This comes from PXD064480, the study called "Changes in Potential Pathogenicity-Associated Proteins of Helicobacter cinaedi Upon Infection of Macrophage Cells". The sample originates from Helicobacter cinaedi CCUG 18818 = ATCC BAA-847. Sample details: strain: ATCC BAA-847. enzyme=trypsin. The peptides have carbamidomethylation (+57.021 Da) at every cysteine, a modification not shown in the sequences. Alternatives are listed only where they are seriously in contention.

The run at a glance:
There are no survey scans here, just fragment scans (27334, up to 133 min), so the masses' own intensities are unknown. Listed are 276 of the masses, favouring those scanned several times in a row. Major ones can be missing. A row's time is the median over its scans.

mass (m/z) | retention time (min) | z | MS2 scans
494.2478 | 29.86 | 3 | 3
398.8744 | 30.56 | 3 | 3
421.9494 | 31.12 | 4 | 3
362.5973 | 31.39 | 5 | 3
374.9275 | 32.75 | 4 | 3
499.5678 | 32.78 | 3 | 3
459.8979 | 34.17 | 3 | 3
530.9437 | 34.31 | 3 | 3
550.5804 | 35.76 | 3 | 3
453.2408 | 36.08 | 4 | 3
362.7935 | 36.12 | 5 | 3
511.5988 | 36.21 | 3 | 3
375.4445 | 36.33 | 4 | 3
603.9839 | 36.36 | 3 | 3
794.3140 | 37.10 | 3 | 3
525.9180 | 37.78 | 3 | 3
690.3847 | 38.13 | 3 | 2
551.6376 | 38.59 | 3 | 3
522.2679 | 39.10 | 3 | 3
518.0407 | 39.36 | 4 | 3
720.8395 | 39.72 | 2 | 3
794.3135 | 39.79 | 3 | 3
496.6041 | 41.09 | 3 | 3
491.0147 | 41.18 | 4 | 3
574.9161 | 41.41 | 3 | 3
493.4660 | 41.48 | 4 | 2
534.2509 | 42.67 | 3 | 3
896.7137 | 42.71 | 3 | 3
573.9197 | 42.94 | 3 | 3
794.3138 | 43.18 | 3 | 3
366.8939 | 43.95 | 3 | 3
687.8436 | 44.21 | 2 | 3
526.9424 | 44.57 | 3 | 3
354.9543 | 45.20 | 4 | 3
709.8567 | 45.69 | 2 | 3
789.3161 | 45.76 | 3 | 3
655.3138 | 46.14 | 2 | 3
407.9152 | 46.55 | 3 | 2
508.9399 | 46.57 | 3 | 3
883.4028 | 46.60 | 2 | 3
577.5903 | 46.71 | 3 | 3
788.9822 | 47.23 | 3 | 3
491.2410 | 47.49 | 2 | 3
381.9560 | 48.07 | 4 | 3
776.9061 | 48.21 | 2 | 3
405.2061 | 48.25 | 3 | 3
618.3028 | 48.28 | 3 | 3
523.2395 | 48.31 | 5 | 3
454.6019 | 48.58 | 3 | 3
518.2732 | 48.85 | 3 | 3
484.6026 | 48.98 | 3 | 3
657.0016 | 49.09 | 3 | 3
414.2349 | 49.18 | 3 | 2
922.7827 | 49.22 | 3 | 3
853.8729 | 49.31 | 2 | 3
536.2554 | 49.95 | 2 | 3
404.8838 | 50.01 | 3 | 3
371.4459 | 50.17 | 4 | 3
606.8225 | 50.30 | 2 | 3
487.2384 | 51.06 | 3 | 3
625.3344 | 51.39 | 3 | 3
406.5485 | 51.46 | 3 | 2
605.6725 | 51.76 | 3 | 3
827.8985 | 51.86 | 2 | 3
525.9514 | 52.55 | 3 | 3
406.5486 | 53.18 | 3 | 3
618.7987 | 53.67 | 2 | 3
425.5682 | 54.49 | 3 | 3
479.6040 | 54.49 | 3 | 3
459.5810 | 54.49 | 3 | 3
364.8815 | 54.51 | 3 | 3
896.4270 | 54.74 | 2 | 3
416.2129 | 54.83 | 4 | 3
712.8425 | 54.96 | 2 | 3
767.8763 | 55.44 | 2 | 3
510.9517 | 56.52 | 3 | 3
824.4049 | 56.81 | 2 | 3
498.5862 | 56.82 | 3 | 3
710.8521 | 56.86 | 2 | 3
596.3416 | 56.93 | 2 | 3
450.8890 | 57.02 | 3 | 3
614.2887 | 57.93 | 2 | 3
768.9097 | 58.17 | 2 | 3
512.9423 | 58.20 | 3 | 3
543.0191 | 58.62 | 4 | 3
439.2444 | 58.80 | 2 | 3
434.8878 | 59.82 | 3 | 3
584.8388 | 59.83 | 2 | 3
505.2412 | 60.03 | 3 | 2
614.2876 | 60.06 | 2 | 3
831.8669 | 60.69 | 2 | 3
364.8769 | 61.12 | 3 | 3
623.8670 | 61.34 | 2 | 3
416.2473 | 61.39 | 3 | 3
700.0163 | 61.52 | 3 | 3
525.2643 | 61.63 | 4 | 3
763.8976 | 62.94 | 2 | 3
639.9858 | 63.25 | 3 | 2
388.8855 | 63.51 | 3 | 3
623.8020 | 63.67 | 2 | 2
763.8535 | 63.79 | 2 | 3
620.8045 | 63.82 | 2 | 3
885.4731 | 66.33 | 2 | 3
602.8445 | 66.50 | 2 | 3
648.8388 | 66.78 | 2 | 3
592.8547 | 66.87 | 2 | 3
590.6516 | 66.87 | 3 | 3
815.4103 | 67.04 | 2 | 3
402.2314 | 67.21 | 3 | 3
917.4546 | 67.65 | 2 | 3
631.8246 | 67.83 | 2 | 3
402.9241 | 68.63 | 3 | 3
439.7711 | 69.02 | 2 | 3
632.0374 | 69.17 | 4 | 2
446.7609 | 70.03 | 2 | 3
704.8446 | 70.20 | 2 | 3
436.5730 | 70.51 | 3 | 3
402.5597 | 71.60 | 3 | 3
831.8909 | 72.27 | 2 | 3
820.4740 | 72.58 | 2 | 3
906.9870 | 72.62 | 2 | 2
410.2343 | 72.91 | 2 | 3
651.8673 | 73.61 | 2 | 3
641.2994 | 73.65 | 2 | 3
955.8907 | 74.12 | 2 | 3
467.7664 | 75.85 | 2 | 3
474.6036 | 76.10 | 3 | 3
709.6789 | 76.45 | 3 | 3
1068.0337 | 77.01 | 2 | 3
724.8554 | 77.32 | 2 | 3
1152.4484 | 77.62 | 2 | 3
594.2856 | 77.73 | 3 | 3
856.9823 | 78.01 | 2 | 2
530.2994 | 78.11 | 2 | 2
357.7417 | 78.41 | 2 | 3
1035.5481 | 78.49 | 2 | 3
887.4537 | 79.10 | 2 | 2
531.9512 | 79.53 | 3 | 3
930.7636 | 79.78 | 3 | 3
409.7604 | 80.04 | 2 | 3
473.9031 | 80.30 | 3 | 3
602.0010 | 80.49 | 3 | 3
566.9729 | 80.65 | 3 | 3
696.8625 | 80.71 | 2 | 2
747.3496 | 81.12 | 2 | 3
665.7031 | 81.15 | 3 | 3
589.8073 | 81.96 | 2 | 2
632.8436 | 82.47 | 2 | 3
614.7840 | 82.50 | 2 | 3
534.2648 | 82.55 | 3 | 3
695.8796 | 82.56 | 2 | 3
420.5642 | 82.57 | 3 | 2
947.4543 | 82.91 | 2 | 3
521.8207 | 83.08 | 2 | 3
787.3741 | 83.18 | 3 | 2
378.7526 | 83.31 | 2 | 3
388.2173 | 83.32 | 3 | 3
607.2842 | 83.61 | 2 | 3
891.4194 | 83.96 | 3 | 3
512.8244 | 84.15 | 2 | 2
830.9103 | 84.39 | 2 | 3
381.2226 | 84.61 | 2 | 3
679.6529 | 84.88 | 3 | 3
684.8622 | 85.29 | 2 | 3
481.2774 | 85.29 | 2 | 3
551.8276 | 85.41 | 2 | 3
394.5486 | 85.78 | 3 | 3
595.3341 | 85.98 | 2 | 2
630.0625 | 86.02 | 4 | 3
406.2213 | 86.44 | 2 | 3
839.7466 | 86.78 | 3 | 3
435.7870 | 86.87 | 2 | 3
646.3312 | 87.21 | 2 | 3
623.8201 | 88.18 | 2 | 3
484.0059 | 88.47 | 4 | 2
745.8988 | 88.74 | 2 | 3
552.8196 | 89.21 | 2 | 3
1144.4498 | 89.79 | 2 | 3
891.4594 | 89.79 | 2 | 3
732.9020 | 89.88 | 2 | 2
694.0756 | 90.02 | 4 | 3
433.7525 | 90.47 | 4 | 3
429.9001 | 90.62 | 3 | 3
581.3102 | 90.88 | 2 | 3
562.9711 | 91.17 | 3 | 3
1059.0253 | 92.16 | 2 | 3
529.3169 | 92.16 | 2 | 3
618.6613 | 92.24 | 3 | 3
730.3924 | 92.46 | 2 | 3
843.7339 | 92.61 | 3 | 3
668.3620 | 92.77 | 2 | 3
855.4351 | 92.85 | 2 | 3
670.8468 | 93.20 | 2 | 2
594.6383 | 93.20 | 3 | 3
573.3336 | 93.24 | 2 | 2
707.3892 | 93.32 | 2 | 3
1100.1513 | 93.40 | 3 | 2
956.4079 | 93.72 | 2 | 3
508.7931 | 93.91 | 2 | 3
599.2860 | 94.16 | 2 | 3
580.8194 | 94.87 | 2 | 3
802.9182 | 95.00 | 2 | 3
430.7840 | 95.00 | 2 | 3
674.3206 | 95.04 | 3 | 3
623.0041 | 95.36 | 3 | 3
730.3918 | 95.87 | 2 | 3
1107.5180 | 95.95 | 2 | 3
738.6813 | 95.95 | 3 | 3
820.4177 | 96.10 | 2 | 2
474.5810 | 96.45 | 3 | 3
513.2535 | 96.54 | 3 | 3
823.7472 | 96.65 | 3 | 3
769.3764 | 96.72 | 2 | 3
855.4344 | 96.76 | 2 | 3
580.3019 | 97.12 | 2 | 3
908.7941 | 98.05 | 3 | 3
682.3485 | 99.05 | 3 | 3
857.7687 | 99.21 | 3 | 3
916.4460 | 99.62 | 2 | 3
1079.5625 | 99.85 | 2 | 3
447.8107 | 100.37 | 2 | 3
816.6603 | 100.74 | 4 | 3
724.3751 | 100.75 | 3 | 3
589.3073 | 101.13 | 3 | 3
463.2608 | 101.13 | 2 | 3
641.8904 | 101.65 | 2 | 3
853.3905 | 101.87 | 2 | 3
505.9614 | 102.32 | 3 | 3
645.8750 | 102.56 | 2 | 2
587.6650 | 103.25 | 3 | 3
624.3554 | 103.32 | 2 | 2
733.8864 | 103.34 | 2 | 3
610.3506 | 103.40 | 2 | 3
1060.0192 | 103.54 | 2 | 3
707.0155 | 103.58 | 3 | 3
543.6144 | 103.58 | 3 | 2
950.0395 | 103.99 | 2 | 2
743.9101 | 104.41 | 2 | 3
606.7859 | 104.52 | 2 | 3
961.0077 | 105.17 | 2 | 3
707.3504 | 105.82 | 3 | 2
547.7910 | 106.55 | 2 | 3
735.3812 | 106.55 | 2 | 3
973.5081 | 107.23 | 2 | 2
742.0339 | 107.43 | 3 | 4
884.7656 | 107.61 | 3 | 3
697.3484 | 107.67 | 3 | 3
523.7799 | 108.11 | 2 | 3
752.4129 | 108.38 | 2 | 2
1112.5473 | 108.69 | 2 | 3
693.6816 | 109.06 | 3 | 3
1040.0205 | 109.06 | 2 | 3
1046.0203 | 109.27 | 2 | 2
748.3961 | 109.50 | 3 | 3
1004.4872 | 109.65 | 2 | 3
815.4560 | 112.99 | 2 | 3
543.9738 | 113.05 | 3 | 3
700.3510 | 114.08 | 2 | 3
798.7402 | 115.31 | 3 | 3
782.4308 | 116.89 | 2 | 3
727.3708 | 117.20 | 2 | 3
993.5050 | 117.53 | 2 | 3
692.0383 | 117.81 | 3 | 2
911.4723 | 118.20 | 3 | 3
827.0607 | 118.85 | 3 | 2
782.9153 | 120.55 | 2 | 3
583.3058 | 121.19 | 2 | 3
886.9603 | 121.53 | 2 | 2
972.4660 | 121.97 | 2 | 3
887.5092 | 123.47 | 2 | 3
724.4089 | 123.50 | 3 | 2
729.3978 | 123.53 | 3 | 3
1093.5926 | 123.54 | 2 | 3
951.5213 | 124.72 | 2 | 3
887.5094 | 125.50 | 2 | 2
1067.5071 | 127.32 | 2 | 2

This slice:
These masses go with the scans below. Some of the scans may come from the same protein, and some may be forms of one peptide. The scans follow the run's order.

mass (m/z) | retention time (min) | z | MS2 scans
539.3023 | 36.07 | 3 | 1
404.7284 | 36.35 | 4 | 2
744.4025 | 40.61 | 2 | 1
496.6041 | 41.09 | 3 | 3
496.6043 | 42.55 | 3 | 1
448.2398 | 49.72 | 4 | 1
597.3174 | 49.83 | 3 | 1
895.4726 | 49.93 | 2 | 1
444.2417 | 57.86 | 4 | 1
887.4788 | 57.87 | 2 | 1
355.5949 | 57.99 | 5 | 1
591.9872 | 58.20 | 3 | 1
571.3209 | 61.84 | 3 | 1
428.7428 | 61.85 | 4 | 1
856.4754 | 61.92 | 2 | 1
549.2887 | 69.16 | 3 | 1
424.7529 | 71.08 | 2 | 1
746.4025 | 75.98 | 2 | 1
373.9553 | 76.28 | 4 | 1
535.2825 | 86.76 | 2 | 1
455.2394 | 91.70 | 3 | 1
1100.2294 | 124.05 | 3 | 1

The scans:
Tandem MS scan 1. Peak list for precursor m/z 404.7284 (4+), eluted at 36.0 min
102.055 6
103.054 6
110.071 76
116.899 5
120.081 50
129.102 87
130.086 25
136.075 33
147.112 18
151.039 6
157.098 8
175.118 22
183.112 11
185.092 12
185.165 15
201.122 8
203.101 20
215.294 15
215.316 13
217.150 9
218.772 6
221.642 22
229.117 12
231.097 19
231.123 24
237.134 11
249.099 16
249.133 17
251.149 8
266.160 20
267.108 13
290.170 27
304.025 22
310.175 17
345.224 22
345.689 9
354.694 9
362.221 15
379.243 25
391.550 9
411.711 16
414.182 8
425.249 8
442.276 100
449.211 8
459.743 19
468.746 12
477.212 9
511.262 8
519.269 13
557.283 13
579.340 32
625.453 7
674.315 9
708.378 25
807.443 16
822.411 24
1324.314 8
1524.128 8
Sequence: KHIVTTEVEHPAVR
Assignment confidence: 99%
What each peak is:
442.28  y(4)+
110.07  Imm-H
579.34  y(5)+
290.17  y(5)++
379.24  b(3)+
708.38  y(6)+
221.64  y(4)++
345.22  y(3)+
175.12  y(1)+
266.16  b(2)+
203.10  TT internal
459.74  y(8)-H2O++
231.10  TE internal
249.13  b(2)-NH3+
249.10  EH-H2O internal
807.44  y(7)+
362.22  b(3)-NH3+
519.27  y(9)++
267.11  EH internal
185.09  TT-H2O internal
468.75  y(8)++
229.12  EV internal
183.11  VT-H2O internal
354.69  y(6)++
345.69  y(6)-H2O++
201.12  VT internal
425.25  y(4)-NH3+
251.15  HI internal
102.06  Imm-E

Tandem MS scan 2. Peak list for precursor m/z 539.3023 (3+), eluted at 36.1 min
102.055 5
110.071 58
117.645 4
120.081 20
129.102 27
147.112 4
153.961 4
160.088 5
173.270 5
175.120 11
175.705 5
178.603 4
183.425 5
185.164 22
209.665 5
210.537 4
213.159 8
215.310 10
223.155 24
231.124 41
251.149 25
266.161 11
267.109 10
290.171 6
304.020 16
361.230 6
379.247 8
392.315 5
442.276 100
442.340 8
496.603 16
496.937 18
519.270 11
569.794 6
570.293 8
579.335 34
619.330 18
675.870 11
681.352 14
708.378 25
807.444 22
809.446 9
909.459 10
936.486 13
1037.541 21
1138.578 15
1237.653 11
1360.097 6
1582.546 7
Same neutral mass as scan 1, at another charge and at about the same time. Shared peaks include scan 1's b(3)+, y(1)+, y(4)+, y(5)+, y(5)++, y(6)+, y(7)+ and y(9)++.
Sequence: KHIVTTEVEHPAVR
Assignment confidence: 99%
What each peak is:
442.28  y(4)+
110.07  Imm-H
579.34  y(5)+
708.38  y(6)+
251.15  HI internal
223.16  HI-CO internal
185.16  IV-CO internal
807.44  y(7)+
1037.54  y(9)+
619.33  y(11)++
496.94  y(13)+++ M+1
496.60  y(13)+++
1138.58  y(10)+
936.49  y(8)+
175.12  y(1)+
519.27  y(9)++
675.87  y(12)++
266.16  b(2)+
1237.65  y(11)+
267.11  EH internal
809.45  b(7)+
570.29  y(10)++ M+1
213.16  IV internal
379.25  b(3)+
569.79  y(10)++
290.17  y(5)++
361.23  b(3)-H2O+
102.06  Imm-E

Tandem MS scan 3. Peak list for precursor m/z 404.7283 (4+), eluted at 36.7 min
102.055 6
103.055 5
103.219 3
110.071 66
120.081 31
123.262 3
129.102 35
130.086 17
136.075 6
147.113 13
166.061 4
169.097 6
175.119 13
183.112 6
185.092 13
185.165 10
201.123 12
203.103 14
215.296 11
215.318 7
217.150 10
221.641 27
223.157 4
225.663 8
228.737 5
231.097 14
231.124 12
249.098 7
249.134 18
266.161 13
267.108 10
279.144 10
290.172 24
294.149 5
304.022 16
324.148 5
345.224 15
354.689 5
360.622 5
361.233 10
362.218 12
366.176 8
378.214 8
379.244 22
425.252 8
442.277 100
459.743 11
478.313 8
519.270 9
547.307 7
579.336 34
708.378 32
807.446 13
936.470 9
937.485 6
The same precursor as scan 1. Shared peaks include that scan's y(4)+, y(4)++, y(5)+, y(5)++, y(6)+, y(6)++, y(7)+ and y(9)++.
Sequence: KHIVTTEVEHPAVR
Assignment confidence: 99%
What each peak is:
442.28  y(4)+
110.07  Imm-H
579.34  y(5)+
708.38  y(6)+
221.64  y(4)++
290.17  y(5)++
379.24  b(3)+
249.13  b(2)-NH3+
345.22  y(3)+
203.10  TT internal
231.10  TE internal
185.09  TT-H2O internal
807.45  y(7)+
175.12  y(1)+
266.16  b(2)+
201.12  VT internal
362.22  b(3)-NH3+
459.74  y(8)-H2O++
267.11  EH internal
361.23  b(3)-H2O+
519.27  y(9)++
366.18  VEH internal
425.25  y(4)-NH3+
478.31  b(4)+
249.10  EH-H2O internal
183.11  VT-H2O internal
102.06  Imm-E
169.10  PA internal
354.69  y(6)++

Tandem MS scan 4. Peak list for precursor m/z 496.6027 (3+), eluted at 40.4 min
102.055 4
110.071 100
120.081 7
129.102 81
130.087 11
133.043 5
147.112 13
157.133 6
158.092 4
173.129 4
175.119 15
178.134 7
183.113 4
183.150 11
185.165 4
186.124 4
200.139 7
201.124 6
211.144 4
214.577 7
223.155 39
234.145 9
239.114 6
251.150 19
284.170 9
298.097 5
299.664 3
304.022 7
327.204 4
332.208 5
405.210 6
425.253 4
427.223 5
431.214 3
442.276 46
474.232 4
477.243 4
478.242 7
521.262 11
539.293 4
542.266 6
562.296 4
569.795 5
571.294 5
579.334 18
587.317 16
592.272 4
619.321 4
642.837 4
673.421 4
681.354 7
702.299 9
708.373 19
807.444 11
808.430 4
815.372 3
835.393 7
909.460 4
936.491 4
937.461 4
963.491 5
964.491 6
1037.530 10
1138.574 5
Relative to scan 3, this peptide measures about 128.10 Da lighter. The peaks in common include scan 3's y(1)+, y(4)+, y(5)+, y(6)+ and y(7)+. Moved by the same mass: scan 3's b(3)+ to 251.15 (b(2)+ here).
Sequence: HIVTTEVEHPAVR
Assignment confidence: 99%
What each peak is:
110.07  Imm-H
442.28  y(4)+
223.16  a(2)+
251.15  b(2)+
708.37  y(6)+
579.33  y(5)+
175.12  y(1)+
807.44  y(7)+
1037.53  y(9)+
681.35  b(6)+
201.12  VT internal
332.21  b(3)-H2O+
569.80  y(10)++
1138.57  y(10)+
102.06  Imm-E
909.46  b(8)+
936.49  y(8)+
619.32  y(11)++
183.11  VT-H2O internal
158.09  y(1)-NH3+
173.13  VT-CO internal
425.25  y(4)-NH3+
431.21  VTTE internal

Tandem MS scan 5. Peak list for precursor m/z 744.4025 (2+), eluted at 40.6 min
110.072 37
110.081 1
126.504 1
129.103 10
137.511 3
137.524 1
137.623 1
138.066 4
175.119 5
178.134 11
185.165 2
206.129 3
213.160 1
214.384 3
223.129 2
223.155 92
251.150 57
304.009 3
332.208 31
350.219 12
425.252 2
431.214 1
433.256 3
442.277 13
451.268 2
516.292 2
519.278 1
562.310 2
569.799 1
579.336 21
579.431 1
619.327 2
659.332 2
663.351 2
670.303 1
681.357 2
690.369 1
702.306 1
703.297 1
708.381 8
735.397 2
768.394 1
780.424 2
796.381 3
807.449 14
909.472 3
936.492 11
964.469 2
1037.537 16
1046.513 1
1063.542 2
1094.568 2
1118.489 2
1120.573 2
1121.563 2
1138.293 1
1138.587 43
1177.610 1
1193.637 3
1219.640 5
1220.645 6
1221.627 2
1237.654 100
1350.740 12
Same neutral mass as scan 4, at another charge and at about the same time. The peaks in common include scan 4's y(5)+, y(6)+, y(7)+, y(8)+, y(9)+, y(10)+, y(10)++ and y(11)++.
Sequence: HIVTTEVEHPAVR
Assignment confidence: 99%
What each peak is:
1237.65  y(11)+
223.16  a(2)+
251.15  b(2)+
1138.59  y(10)+
110.07  Imm-H
332.21  b(3)-H2O+
579.34  y(5)+
1037.54  y(9)+
807.45  y(7)+
442.28  y(4)+
1350.74  y(12)+
350.22  b(3)+
936.49  y(8)+
708.38  y(6)+
1220.65  y(11)-H2O+ M+1
1219.64  y(11)-H2O+
175.12  y(1)+
909.47  b(8)+
433.26  b(4)-H2O+
735.40  precursor-H2O++
425.25  y(4)-NH3+
663.35  b(6)-H2O+
185.17  IV-CO internal
619.33  y(11)++
780.42  b(7)+
681.36  b(6)+
451.27  b(4)+
1121.56  y(10)-NH3+
562.31  y(5)-NH3+
1120.57  y(10)-H2O+
213.16  IV internal
519.28  y(9)++
431.21  VTTE internal
690.37  y(6)-H2O+
569.80  y(10)++

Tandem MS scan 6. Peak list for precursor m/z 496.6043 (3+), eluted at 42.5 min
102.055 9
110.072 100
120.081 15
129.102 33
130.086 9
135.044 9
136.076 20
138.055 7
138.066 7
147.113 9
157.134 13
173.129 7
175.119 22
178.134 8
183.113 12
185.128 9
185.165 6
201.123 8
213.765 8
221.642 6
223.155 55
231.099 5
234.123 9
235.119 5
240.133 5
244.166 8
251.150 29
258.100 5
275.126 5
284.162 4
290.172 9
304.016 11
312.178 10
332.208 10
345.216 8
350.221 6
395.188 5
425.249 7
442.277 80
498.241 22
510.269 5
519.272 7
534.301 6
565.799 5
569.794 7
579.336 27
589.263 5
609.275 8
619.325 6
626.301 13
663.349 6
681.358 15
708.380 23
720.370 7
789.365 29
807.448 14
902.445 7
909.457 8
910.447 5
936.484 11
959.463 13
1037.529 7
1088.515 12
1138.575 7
The same neutral mass as scan 5, in a different charge state, but 2 min later. Shared peaks include scan 5's y(6)+, y(7)+, y(8)+, y(9)+, y(9)++, y(10)+, y(10)++ and y(11)++.
Sequence: HIVTTEVEHPAVR
Assignment confidence: 99%
What each peak is:
110.07  Imm-H
442.28  y(4)+
223.16  a(2)+
251.15  b(2)+
579.34  y(5)+
708.38  y(6)+
175.12  y(1)+
681.36  b(6)+
807.45  y(7)+
183.11  VT-H2O internal
936.48  y(8)+
332.21  b(3)-H2O+
290.17  y(5)++
102.06  Imm-E
201.12  VT internal
909.46  b(8)+
1037.53  y(9)+
519.27  y(9)++
1138.58  y(10)+
173.13  VT-CO internal
569.79  y(10)++
425.25  y(4)-NH3+
350.22  b(3)+
663.35  b(6)-H2O+
619.33  y(11)++
221.64  y(4)++
534.30  b(5)-H2O+
510.27  y(9)-H2O++
231.10  TE internal
235.12  HP internal
Further peaks fit a co-eluting peptide: LAAM[Oxidation]EGIYQGEHR/3 at m/z 497.57, with b(2)+ 185.13, y(2)+ 312.18, y(4)+ 498.24, b(6)+ 589.26, y(5)+ 626.30, y(6)+ 789.37, y(7)+ 902.45, y(8)+ 959.46, y(9)+ 1088.52

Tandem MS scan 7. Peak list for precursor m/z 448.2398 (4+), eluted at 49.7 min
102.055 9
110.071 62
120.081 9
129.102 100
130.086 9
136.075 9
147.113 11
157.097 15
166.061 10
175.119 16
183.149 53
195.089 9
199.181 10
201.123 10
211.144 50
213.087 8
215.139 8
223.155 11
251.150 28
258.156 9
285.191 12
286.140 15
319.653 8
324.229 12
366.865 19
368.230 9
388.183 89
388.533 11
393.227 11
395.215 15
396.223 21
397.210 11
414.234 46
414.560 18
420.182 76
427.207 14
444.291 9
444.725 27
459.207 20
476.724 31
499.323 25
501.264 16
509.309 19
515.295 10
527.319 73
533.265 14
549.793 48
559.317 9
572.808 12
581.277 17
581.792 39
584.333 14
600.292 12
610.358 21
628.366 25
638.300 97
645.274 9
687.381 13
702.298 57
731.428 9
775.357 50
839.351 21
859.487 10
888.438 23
Sequence: KGVELTPLLHGGEHM[Oxidation]R
Assignment confidence: 99%
What each peak is:
638.30  y(6)-CH4SO+
388.18  y(7)-CH4SO++
420.18  y(7)++
527.32  b(5)+
110.07  Imm-H
702.30  y(6)+
775.36  y(7)-CH4SO+
549.79  y(10)-CH4SO++
414.23  b(4)+
581.79  y(10)++
476.72  y(8)++
444.73  y(8)-CH4SO++
499.32  a(5)+
628.37  b(6)+
888.44  y(8)-CH4SO+
610.36  b(6)-H2O+
396.22  b(4)-H2O+
839.35  y(7)+
509.31  b(5)-H2O+
581.28  y(5)-CH4SO+
175.12  y(1)+
501.26  y(9)-CH4SO++
395.22  y(3)-CH4SO+
286.14  GVE internal
533.27  y(9)++
285.19  b(3)+
324.23  PLL internal
397.21  b(4)-NH3+
258.16  y(2)-CH4SO+
645.27  y(5)+
102.06  Imm-E

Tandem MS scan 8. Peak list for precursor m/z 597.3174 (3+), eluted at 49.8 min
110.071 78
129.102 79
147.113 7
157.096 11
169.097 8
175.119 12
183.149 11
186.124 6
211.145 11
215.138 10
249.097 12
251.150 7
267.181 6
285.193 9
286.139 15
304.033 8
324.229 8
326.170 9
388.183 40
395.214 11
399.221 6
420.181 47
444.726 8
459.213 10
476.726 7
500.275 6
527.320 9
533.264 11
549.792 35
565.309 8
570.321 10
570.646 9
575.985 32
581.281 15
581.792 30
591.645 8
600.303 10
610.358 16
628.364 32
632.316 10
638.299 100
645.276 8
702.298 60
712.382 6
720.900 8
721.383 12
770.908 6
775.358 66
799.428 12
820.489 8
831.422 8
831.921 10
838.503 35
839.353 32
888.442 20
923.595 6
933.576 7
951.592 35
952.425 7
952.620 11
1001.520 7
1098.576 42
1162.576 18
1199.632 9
Same neutral mass as scan 7, in a different charge state and at about the same time. Shared peaks include scan 7's y(1)+, y(5)+, y(6)+, y(7)+, y(7)++, y(8)++, y(9)++ and y(10)++.
Sequence: KGVELTPLLHGGEHM[Oxidation]R
Assignment confidence: 99%
What each peak is:
638.30  y(6)-CH4SO+
129.10  GV-CO internal
110.07  Imm-H
775.36  y(7)-CH4SO+
702.30  y(6)+
420.18  y(7)++
1098.58  y(10)-CH4SO+
388.18  y(7)-CH4SO++
838.50  b(8)+
951.59  b(9)+
549.79  y(10)-CH4SO++
839.35  y(7)+
575.99  precursor-CH4SO+++
628.36  b(6)+
581.79  y(10)++
888.44  y(8)-CH4SO+
1162.58  y(10)+
610.36  b(6)-H2O+
581.28  y(5)-CH4SO+
286.14  GVE internal
175.12  y(1)+
799.43  y(15)-CH4SO++
395.21  y(3)-CH4SO+
533.26  y(9)++
157.10  GV internal
183.15  PL-CO internal
211.15  PL internal
215.14  LT internal
831.92  y(15)++ M+1
459.21  y(3)+
632.32  y(11)++
1199.63  y(11)-CH4SO+
285.19  b(3)+
527.32  b(5)+
591.65  precursor-NH3+++
831.42  y(15)++
444.73  y(8)-CH4SO++
645.28  y(5)+
169.10  b(2)-NH3+
820.49  b(8)-H2O+
324.23  PLL internal
933.58  b(9)-H2O+
1001.52  y(9)-CH4SO+
251.15  LH internal
476.73  y(8)++
923.60  a(9)+
267.18  b(3)-H2O+
186.12  b(2)+
399.22  GVEL internal

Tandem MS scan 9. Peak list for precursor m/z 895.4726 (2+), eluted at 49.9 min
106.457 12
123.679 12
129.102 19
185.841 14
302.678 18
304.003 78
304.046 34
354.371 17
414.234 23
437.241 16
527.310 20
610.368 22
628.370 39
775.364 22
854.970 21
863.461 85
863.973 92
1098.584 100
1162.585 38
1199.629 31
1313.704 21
The same neutral mass as scan 8, at another charge and at about the same time. Shared peaks include scan 8's b(5)+, b(6)+ and y(10)+.
Sequence: KGVELTPLLHGGEHM[Oxidation]R
Assignment confidence: 60%
What each peak is:
1098.58  y(10)-CH4SO+
628.37  b(6)+
1162.59  y(10)+
1199.63  y(11)-CH4SO+
414.23  b(4)+
610.37  b(6)-H2O+
775.36  y(7)-CH4SO+
1313.70  b(13)-H2O+
527.31  b(5)+

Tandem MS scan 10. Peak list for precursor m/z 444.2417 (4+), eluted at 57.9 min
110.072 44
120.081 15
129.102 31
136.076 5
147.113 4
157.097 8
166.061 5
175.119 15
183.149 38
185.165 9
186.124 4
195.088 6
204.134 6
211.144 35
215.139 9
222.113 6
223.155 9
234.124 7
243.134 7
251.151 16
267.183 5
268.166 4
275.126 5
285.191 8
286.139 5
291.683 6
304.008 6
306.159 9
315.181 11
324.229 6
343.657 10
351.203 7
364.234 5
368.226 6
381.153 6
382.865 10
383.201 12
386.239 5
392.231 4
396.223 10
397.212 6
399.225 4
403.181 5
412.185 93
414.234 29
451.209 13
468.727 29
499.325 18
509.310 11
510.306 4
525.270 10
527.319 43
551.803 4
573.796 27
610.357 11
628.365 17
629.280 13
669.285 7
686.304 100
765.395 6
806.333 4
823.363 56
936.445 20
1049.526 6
Relative to scan 7, the neutral mass is about 15.99 Da lighter. Recurring here: scan 7's b(3)+, b(4)+, b(5)+, b(6)+ and y(1)+. Shifted by that mass, divided by the ion's charge: that scan's y(5)+ to 629.28, y(6)+ to 686.30, y(7)+ to 823.36, y(7)++ to 412.19, y(8)++ to 468.73.
Sequence: KGVELTPLLHGGEHMR
Assignment confidence: 99%
What each peak is:
686.30  y(6)+
412.19  y(7)++
823.36  y(7)+
110.07  Imm-H
527.32  b(5)+
183.15  PL-CO internal
211.14  PL internal
129.10  GV-CO internal
414.23  b(4)+
468.73  y(8)++
573.80  y(10)++
936.45  y(8)+
499.33  a(5)+
628.37  b(6)+
251.15  LH internal
175.12  y(1)+
629.28  y(5)+
383.20  y(10)+++ M+1
610.36  b(6)-H2O+
509.31  b(5)-H2O+
343.66  y(6)++
396.22  b(4)-H2O+
525.27  y(9)++
382.87  y(10)+++
215.14  LT internal
306.16  y(2)+
223.16  LH-CO internal
285.19  b(3)+
157.10  GV internal
243.13  EL internal
195.09  HG internal
324.23  PLL internal
397.21  b(4)-NH3+
222.11  y(3)++
381.15  HGGE internal
1049.53  y(9)+
364.23  LLH internal
386.24  a(4)+
403.18  y(7)-H2O++
275.13  y(7)+++
286.14  GVE internal
267.18  b(3)-H2O+
186.12  b(2)+
268.17  b(3)-NH3+
806.33  y(7)-NH3+
399.23  GVEL internal

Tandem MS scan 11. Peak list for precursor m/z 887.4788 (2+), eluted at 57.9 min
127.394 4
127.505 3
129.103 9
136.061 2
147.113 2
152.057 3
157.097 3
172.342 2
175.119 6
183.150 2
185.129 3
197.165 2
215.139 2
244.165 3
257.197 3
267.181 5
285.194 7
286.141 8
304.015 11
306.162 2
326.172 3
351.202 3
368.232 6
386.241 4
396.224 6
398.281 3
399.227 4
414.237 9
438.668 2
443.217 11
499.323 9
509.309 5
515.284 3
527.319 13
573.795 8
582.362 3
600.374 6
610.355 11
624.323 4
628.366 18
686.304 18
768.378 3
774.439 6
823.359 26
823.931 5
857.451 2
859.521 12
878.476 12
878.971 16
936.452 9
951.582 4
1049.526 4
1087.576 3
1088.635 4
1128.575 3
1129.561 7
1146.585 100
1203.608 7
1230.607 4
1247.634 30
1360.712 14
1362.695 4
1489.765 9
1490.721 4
Same neutral mass as scan 10, at another charge and at about the same time. The peaks in common include that scan's b(6)+, y(1)+, y(2)+, y(6)+, y(7)+, y(8)+, y(9)+ and y(10)++.
Sequence: KGVELTPLLHGGEHMR
Assignment confidence: 99%
What each peak is:
1146.59  y(10)+
1247.63  y(11)+
823.36  y(7)+
628.37  b(6)+
686.30  y(6)+
878.97  precursor-NH3++
1360.71  y(12)+
527.32  b(5)+
878.48  precursor-H2O++
443.22  y(3)+
610.36  b(6)-H2O+
414.24  b(4)+
129.10  GV-CO internal
1489.77  y(13)+
936.45  y(8)+
499.32  a(5)+
286.14  GVE internal
573.80  y(10)++
285.19  b(3)+
1129.56  y(10)-NH3+
396.22  b(4)-H2O+
600.37  a(6)+
175.12  y(1)+
267.18  b(3)-H2O+
509.31  b(5)-H2O+
1088.64  b(10)+
1230.61  y(11)-NH3+
399.23  GVEL internal
951.58  b(9)+
1049.53  y(9)+
624.32  y(11)++
386.24  a(4)+
1128.58  y(10)-H2O+
157.10  GV internal
257.20  a(3)+
306.16  y(2)+
215.14  LT internal

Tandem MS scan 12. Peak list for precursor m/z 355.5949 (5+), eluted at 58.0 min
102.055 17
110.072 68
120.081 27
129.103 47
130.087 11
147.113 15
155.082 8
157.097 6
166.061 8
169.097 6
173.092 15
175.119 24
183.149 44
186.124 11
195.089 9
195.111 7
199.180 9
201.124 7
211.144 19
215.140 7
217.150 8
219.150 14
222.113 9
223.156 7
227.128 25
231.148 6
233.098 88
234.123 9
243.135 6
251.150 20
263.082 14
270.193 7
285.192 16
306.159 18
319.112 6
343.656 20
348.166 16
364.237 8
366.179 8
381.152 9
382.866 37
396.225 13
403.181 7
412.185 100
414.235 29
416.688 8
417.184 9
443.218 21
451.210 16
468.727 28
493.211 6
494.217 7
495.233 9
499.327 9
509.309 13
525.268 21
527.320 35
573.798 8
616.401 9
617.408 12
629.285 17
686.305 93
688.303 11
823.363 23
The same neutral mass as scan 10, at another charge and at about the same time. Shared peaks include scan 10's y(6)+, y(6)++, y(7)+, y(7)++, y(8)++, y(9)++, y(10)++ and y(10)+++.
Sequence: KGVELTPLLHGGEHMR
Assignment confidence: 99%
What each peak is:
412.19  y(7)++
686.31  y(6)+
110.07  Imm-H
129.10  GV-CO internal
183.15  PL-CO internal
382.87  y(10)+++
527.32  b(5)+
414.24  b(4)+
468.73  y(8)++
175.12  y(1)+
823.36  y(7)+
525.27  y(9)++
443.22  y(3)+
251.15  LH internal
343.66  y(6)++
211.14  PL internal
306.16  y(2)+
102.06  Imm-E
629.29  y(5)+
285.19  b(3)+
509.31  b(5)-H2O+
396.23  b(4)-H2O+
186.12  b(2)+
222.11  y(3)++
499.33  a(5)+
195.09  HG internal
381.15  HGGE internal
573.80  y(10)++
364.24  LLH internal
223.16  LH-CO internal
403.18  y(7)-H2O++
215.14  LT internal
169.10  b(2)-NH3+
243.14  EL internal
157.10  GV internal

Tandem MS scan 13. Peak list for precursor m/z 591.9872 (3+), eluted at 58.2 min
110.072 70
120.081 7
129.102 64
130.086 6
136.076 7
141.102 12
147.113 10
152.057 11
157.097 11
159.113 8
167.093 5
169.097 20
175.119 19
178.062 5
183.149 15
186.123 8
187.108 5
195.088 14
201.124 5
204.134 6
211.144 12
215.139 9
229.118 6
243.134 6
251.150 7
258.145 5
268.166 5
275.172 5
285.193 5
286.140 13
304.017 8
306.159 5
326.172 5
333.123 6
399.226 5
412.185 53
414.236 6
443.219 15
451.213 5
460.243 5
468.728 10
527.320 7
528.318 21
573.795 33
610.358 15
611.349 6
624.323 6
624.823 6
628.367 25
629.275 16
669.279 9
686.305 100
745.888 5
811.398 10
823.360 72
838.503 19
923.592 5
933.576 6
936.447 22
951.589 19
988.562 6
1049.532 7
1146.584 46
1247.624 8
The same neutral mass as scan 12, at another charge and at about the same time. The peaks in common include that scan's y(1)+, y(2)+, y(3)+, y(6)+, y(7)+, y(7)++, y(8)++ and y(10)++.
Sequence: KGVELTPLLHGGEHMR
Assignment confidence: 99%
What each peak is:
686.31  y(6)+
823.36  y(7)+
110.07  Imm-H
129.10  GV-CO internal
412.19  y(7)++
1146.58  y(10)+
573.80  y(10)++
628.37  b(6)+
936.45  y(8)+
169.10  b(2)-NH3+
175.12  y(1)+
951.59  b(9)+
838.50  b(8)+
443.22  y(3)+
183.15  PL-CO internal
610.36  b(6)-H2O+
195.09  HG internal
286.14  GVE internal
211.14  PL internal
157.10  GV internal
468.73  y(8)++
215.14  LT internal
669.28  y(6)-NH3+
186.12  b(2)+
1247.62  y(11)+
1049.53  y(9)+
527.32  b(5)+
251.15  LH internal
624.82  y(11)++ M+1
229.12  VE internal
933.58  b(9)-H2O+
624.32  y(11)++
243.13  EL internal
414.24  b(4)+
399.23  GVEL internal
923.59  a(9)+
285.19  b(3)+
167.09  HG-CO internal
268.17  b(3)-NH3+
201.12  VE-CO internal
306.16  y(2)+

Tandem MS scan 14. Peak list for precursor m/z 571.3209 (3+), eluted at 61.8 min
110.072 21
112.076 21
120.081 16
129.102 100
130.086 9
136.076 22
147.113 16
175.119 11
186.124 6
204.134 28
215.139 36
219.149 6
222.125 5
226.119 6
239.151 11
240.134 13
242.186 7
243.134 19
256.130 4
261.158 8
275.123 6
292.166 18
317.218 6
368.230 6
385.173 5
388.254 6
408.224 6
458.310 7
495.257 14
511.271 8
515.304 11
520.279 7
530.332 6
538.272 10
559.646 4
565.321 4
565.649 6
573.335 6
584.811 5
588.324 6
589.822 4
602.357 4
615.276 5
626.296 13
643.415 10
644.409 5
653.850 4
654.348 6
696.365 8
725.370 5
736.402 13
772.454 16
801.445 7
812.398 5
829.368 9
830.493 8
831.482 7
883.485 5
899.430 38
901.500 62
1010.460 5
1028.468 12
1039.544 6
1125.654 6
Sequence: QKGVLFHTDAVQAIGK
Assignment confidence: 90%
What each peak is:
129.10  y(1)-H2O+
204.13  y(2)+
110.07  Imm-H
147.11  y(1)+
240.13  b(2)-NH3+
239.15  b(2)-H2O+
130.09  y(1)-NH3+
511.27  y(10)-H2O++
520.28  y(10)++
801.45  y(8)+
186.12  y(2)-H2O+
654.35  b(12)-H2O++ M+1
388.25  y(4)+
565.65  precursor-NH3+++
317.22  y(3)+
1039.54  y(10)+
584.81  y(11)-H2O++
653.85  b(12)-H2O++
565.32  precursor-H2O+++
589.82  b(11)-H2O++

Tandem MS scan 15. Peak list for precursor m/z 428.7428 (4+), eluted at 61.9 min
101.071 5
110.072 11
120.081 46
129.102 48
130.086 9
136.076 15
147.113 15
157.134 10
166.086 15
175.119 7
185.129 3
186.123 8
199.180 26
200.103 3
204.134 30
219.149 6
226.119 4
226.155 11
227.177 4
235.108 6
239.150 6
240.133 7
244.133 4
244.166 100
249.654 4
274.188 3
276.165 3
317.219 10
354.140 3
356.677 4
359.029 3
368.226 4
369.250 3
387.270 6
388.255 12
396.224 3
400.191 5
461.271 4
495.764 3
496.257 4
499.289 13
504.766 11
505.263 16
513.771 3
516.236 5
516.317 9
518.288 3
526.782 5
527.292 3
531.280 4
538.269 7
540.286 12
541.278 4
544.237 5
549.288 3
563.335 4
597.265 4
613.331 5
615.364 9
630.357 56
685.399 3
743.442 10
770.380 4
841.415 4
The same neutral mass as scan 14, at another charge and at about the same time. Recurring here: that scan's y(1)+, y(2)+, y(3)+ and y(4)+.
Sequence: QKGVLFHTDAVQAIGK
Assignment confidence: 90%
What each peak is:
129.10  y(1)-H2O+
120.08  b(2)-H2O++
204.13  y(2)+
505.26  b(9)-NH3++
147.11  y(1)+
499.29  y(5)-NH3+
388.26  y(4)+
540.29  b(10)-H2O++
110.07  Imm-H
504.77  b(9)-H2O++
317.22  y(3)+
130.09  y(1)-NH3+
516.32  y(5)+
186.12  y(2)-H2O+
240.13  b(2)-NH3+
239.15  b(2)-H2O+
101.07  a(1)+
396.22  b(4)-NH3+
354.14  HTD internal
549.29  b(10)++
513.77  b(9)++

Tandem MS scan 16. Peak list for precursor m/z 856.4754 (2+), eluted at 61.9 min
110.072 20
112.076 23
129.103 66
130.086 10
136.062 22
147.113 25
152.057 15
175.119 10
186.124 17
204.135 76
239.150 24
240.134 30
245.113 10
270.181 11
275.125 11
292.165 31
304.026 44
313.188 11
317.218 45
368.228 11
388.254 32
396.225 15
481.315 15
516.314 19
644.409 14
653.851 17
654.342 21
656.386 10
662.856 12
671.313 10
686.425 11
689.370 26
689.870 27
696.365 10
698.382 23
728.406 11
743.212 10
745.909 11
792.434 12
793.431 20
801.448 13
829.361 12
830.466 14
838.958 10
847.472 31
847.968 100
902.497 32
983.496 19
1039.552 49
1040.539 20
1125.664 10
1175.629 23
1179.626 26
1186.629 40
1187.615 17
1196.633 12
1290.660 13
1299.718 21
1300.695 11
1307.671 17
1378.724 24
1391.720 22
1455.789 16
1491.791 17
Same neutral mass as scan 14, at another charge and at about the same time. The peaks in common include that scan's y(1)+, y(2)+, y(3)+, y(4)+, y(8)+ and y(10)+.
Sequence: QKGVLFHTDAVQAIGK
Assignment confidence: 99%
What each peak is:
847.97  precursor-NH3++
204.14  y(2)+
129.10  y(1)-H2O+
1039.55  y(10)+
317.22  y(3)+
1186.63  y(11)+
388.25  y(4)+
902.50  y(9)+
847.47  precursor-H2O++
240.13  b(2)-NH3+
689.87  b(13)-NH3++
689.37  b(13)-H2O++
1179.63  b(11)-NH3+
147.11  y(1)+
239.15  b(2)-H2O+
1378.72  b(13)-NH3+
698.38  b(13)++
654.34  b(12)-NH3++
1299.72  y(12)+
110.07  Imm-H
793.43  b(7)-NH3+
516.31  y(5)+
1491.79  b(14)-NH3+
186.12  y(2)-H2O+
1307.67  b(12)-NH3+
653.85  b(12)-H2O++
1455.79  y(14)+
396.23  b(4)-NH3+
801.45  y(8)+
662.86  b(12)++
792.43  y(15)++
1196.63  b(11)+
745.91  b(14)-H2O++
686.43  y(7)+
728.41  y(14)++
270.18  GVL internal
313.19  QAI internal
130.09  y(1)-NH3+
656.39  b(6)-NH3+

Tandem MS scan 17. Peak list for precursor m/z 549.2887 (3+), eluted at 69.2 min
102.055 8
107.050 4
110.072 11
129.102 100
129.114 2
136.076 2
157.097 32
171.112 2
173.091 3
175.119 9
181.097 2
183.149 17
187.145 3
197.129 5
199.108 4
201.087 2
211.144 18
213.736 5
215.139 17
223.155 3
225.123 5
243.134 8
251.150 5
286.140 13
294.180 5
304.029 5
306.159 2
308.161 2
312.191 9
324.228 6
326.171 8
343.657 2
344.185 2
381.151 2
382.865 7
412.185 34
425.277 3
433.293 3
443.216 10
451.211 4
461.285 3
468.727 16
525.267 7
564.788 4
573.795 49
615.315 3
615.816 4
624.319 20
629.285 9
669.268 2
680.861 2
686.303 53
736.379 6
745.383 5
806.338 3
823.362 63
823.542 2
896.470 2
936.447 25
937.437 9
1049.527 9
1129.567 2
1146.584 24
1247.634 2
Relative to scan 10, the neutral mass is about 128.09 Da lighter. The peaks in common include that scan's y(6)++, y(7)+, y(7)++, y(8)+, y(8)++, y(9)+, y(9)++ and y(10)++. Shifted by that mass: scan 10's b(3)+ to 157.10 (b(2)+ here), b(4)+ to 286.14 (b(3)+ here).
Sequence: GVELTPLLHGGEHMR
Assignment confidence: 99%
What each peak is:
129.10  a(2)+
823.36  y(7)+
686.30  y(6)+
573.80  y(10)++
412.19  y(7)++
157.10  b(2)+
936.45  y(8)+
1146.58  y(10)+
624.32  y(11)++
211.14  PL internal
215.14  LT internal
183.15  PL-CO internal
468.73  y(8)++
286.14  b(3)+
110.07  Imm-H
443.22  y(3)+
1049.53  y(9)+
312.19  LTP internal
629.29  y(5)+
175.12  y(1)+
243.13  EL internal
102.06  Imm-E
326.17  ELT-H2O internal
525.27  y(9)++
324.23  PLL internal
294.18  LTP-H2O internal
225.12  EL-H2O internal
251.15  LH internal
745.38  y(13)++
197.13  LT-H2O internal
615.82  y(11)-H2O++ M+1
564.79  y(10)-H2O++
199.11  TP internal
615.32  y(11)-H2O++
461.29  PLLH internal
223.16  LH-CO internal
806.34  y(7)-NH3+
187.15  LT-CO internal
425.28  LTPL internal
171.11  TP-CO internal
343.66  y(6)++
306.16  y(2)+
181.10  TP-H2O internal
129.11  Imm-R
381.15  HGGE internal
344.19  ELT internal
1247.63  y(11)+
1129.57  y(10)-NH3+
680.86  y(12)++

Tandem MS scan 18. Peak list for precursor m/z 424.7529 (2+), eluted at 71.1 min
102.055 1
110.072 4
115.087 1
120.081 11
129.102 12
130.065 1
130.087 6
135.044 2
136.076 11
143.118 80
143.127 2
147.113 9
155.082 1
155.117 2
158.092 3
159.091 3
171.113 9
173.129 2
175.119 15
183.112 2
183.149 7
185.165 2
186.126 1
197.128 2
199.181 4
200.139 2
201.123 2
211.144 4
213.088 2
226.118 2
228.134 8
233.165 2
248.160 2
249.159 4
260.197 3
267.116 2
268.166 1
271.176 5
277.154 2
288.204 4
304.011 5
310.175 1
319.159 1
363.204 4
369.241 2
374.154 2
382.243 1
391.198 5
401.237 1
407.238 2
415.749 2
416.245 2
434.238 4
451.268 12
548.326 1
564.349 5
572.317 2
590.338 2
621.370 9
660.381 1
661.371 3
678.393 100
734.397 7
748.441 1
Sequence: GIGGLYIR
Assignment confidence: 99%
What each peak is:
678.39  y(6)+
143.12  a(2)+
175.12  y(1)+
451.27  y(3)+
136.08  Imm-Y
621.37  y(5)+
171.11  b(2)+
228.13  b(3)+
391.20  GGLY internal
271.18  y(2)-NH3+
564.35  y(4)+
249.16  LY-CO internal
434.24  y(3)-NH3+
288.20  y(2)+
158.09  y(1)-NH3+
661.37  y(6)-NH3+
277.15  LY internal
415.75  precursor-H2O++
200.14  a(3)+
416.25  precursor-NH3++

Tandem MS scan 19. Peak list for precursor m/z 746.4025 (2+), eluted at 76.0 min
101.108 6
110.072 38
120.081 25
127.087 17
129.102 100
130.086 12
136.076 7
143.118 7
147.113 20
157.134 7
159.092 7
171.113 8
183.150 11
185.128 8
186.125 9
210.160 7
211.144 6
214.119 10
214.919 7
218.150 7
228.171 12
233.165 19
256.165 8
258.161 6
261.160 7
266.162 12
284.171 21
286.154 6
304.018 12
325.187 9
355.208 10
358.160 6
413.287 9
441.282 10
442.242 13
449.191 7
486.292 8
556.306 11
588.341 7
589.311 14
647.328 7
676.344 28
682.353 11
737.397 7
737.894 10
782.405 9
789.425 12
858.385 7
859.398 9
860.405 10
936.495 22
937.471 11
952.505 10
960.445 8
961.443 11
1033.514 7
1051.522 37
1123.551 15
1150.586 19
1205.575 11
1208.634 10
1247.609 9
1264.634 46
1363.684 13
Sequence: KVNVDFLSFSAHK
Assignment confidence: 99%
What each peak is:
129.10  y(1)-H2O+
1264.63  y(11)+
110.07  Imm-H
1051.52  y(9)+
676.34  y(6)+
120.08  Imm-F
936.50  y(8)+
284.17  y(2)+
147.11  y(1)+
1150.59  y(10)+
233.17  FL-CO internal
589.31  y(5)+
442.24  y(4)+
1363.68  y(12)+
130.09  y(1)-NH3+
266.16  y(2)-H2O+
228.17  b(2)+
789.43  y(7)+
682.35  y(12)++
556.31  b(5)+
355.21  y(3)+
441.28  b(4)+
1208.63  b(11)+
214.12  VN internal
737.89  precursor-NH3++
325.19  b(3)-NH3+
186.13  VN-CO internal
1247.61  y(11)-NH3+
413.29  a(4)+
737.40  precursor-H2O++
210.16  b(2)-H2O+
261.16  FL internal
1033.51  y(9)-H2O+
211.14  b(2)-NH3+
101.11  a(1)+

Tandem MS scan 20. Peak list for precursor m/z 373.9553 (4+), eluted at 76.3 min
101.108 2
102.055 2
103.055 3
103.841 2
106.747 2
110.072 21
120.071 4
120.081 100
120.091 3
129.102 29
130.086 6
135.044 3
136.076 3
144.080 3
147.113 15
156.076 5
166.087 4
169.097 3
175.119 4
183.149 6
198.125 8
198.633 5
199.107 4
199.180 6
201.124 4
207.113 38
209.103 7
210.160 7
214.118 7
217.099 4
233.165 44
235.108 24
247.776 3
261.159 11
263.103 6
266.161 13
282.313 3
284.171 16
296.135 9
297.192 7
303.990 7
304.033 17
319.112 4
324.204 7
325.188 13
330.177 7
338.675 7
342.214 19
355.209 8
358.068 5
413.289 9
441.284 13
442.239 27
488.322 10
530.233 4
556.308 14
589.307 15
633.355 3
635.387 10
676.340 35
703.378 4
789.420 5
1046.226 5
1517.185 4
Sequence: KVNVDFLSFSAHK via the M+1 peak
Assignment confidence: 99%
What each peak is:
120.08  Imm-F
233.17  FL-CO internal
207.11  SF-CO internal
676.34  y(6)+
129.10  y(1)-H2O+
442.24  y(4)+
235.11  SF internal
110.07  Imm-H
342.21  b(3)+
284.17  y(2)+
147.11  y(1)+
589.31  y(5)+
556.31  b(5)+
325.19  b(3)-NH3+
441.28  b(4)+
266.16  y(2)-H2O+
261.16  FL internal
296.14  SAH internal
413.29  a(4)+
355.21  y(3)+
338.68  y(6)++
210.16  b(2)-H2O+
214.12  VN internal
324.20  b(3)-H2O+
209.10  AH internal
130.09  y(1)-NH3+
263.10  DF internal
789.42  y(7)+
703.38  b(6)+
217.10  SF-H2O internal
201.12  LS internal
101.11  a(1)+

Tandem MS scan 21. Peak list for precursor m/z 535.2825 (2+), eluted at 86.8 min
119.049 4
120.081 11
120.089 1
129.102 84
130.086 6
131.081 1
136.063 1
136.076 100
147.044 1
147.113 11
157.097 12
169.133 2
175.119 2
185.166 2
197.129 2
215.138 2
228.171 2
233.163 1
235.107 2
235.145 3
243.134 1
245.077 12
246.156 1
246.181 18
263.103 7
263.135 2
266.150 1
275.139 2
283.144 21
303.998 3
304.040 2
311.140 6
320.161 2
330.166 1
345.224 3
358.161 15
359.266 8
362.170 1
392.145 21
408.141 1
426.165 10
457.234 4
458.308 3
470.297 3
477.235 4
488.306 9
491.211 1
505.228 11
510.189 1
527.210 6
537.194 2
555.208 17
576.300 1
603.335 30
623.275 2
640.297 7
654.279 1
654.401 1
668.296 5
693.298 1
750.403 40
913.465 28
Sequence: GVYFDEIVK
Assignment confidence: 99%
What each peak is:
136.08  Imm-Y
129.10  a(2)+
750.40  y(6)+
603.34  y(5)+
913.47  y(7)+
283.14  YF-CO internal
392.15  FDE internal
246.18  y(2)+
555.21  YFDE internal
358.16  DEI internal
245.08  DE internal
157.10  b(2)+
120.08  Imm-F
147.11  y(1)+
505.23  FDEI internal
426.17  YFD internal
488.31  y(4)+
359.27  y(3)+
263.10  FD internal
130.09  y(1)-NH3+
311.14  YF internal
457.23  y(7)++
470.30  y(4)-H2O+
320.16  b(3)+
235.11  FD-CO internal
228.17  y(2)-H2O+
215.14  EI-CO internal
243.13  EI internal

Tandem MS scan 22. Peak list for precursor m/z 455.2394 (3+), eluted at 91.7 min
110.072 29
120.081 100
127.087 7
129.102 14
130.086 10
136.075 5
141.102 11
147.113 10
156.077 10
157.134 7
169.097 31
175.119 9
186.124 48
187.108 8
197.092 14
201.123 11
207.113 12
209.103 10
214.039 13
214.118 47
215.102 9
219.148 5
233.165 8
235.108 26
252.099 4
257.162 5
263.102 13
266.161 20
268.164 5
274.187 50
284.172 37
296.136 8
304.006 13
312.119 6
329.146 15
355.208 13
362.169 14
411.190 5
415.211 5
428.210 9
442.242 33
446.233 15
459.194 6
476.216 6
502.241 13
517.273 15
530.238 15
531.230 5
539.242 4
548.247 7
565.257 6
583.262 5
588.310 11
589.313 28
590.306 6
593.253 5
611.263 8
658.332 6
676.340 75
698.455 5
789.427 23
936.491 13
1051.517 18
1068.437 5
Relative to scan 19, this peptide measures about 128.09 Da lighter. Recurring here: that scan's y(2)+, y(3)+, y(4)+, y(5)+, y(6)+, y(7)+, y(8)+ and y(9)+. Shifted by that mass: scan 19's b(5)+ to 428.21 (b(4)+ here).
Sequence: VNVDFLSFSAHK
Assignment confidence: 99%
What each peak is:
120.08  Imm-F
676.34  y(6)+
186.12  a(2)+
214.12  b(2)+
284.17  y(2)+
442.24  y(4)+
110.07  Imm-H
589.31  y(5)+
235.11  SF internal
789.43  y(7)+
266.16  y(2)-H2O+
1051.52  y(9)+
329.15  NVD internal
197.09  b(2)-NH3+
362.17  VDF internal
129.10  y(1)-H2O+
355.21  y(3)+
936.49  y(8)+
263.10  DF internal
207.11  SF-CO internal
201.12  LS internal
209.10  AH internal
130.09  y(1)-NH3+
147.11  y(1)+
428.21  b(4)+
215.10  VD internal
187.11  VD-CO internal
296.14  SAH internal
658.33  y(6)-H2O+
476.22  NVDF internal
411.19  b(4)-NH3+

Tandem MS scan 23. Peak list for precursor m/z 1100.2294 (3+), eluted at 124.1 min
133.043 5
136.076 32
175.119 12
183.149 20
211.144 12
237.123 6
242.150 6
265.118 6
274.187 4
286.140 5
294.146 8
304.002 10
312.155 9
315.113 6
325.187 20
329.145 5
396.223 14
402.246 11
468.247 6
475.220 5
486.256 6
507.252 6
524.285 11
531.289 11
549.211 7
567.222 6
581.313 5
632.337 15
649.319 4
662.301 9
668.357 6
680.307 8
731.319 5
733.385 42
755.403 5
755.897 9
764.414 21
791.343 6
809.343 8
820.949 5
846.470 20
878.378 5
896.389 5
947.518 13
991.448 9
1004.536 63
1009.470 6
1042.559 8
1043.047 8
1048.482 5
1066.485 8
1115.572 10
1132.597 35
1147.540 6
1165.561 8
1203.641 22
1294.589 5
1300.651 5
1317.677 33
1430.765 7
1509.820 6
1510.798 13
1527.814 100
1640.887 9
Sequence: ATCSFLESLGVEVTYLPINAQGTITTEQVR via the M+1 peak
Assignment confidence: 99%
What each peak is:
1527.81  y(14)+
1004.54  y(9)+
733.39  y(6)+
1132.60  y(10)+
1317.68  y(12)+
136.08  Imm-Y
1203.64  y(11)+
764.41  y(14)++
183.15  LP-CO internal
846.47  y(7)+
325.19  PIN internal
632.34  y(5)+
396.22  PINA internal
947.52  y(8)+
1510.80  y(14)-NH3+
211.14  LP internal
175.12  y(1)+
531.29  y(4)+
402.25  y(3)+
524.29  PINAQ internal
1115.57  y(10)-NH3+
755.90  y(14)-NH3++
662.30  b(6)-H2O+
991.45  b(9)-H2O+
1640.89  y(15)+
1066.49  b(10)+
680.31  b(6)+
1165.56  b(11)+
809.34  b(7)+
549.21  b(5)-H2O+
1430.77  y(13)+
791.34  b(7)-H2O+
1509.82  y(14)-H2O+
315.11  b(3)-H2O+
237.12  TY-CO internal
1147.54  b(11)-H2O+
567.22  b(5)+
265.12  TY internal
1009.47  b(9)+
1294.59  b(12)+
820.95  y(15)++
1300.65  y(12)-NH3+
286.14  GVE internal
896.39  b(8)+
1048.48  b(10)-H2O+
755.40  y(14)-H2O++
878.38  b(8)-H2O+
133.04  Imm-C(cam)
274.19  y(2)+

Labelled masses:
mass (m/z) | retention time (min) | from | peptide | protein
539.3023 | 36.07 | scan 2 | KHIVTTEVEHPAVR | nifS
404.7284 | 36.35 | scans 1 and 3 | KHIVTTEVEHPAVR | nifS
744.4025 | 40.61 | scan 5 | HIVTTEVEHPAVR | nifS
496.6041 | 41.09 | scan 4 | HIVTTEVEHPAVR | nifS
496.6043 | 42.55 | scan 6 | HIVTTEVEHPAVR | nifS
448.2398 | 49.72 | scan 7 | KGVELTPLLHGGEHM[Oxidation]R | nifS
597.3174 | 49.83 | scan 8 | KGVELTPLLHGGEHM[Oxidation]R | nifS
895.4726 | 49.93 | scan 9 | KGVELTPLLHGGEHM[Oxidation]R (uncertain) | nifS, if the peptide is right
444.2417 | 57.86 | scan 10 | KGVELTPLLHGGEHMR | nifS
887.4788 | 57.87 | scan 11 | KGVELTPLLHGGEHMR | nifS
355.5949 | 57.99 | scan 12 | KGVELTPLLHGGEHMR | nifS
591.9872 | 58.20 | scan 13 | KGVELTPLLHGGEHMR | nifS
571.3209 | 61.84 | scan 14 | QKGVLFHTDAVQAIGK | nifS
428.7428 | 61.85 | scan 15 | QKGVLFHTDAVQAIGK | nifS
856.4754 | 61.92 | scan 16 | QKGVLFHTDAVQAIGK | nifS
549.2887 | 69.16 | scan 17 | GVELTPLLHGGEHMR | nifS
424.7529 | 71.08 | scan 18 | GIGGLYIR | nifS
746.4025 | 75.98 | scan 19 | KVNVDFLSFSAHK | nifS
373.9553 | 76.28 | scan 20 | KVNVDFLSFSAHK via the M+1 peak | nifS
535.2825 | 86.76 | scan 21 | GVYFDEIVK | nifS
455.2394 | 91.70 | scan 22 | VNVDFLSFSAHK | nifS
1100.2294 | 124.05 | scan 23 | ATCSFLESLGVEVTYLPINAQGTITTEQVR via the M+1 peak | nifS

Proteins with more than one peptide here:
- Scans 1, 2, 3, 4, 5, 6, 7, 8, 10, 11, 12, 13, 14, 15, 16, 17, 18, 19, 20, 21, 22 and 23: 10 peptides of cysteine desulfurase (nifS, A0AAI8QG93). These scans cover residues 82-90, 94-137, 171-186, 193-205 and 211-234 of its 388 residues. Scan 9 may belong here too.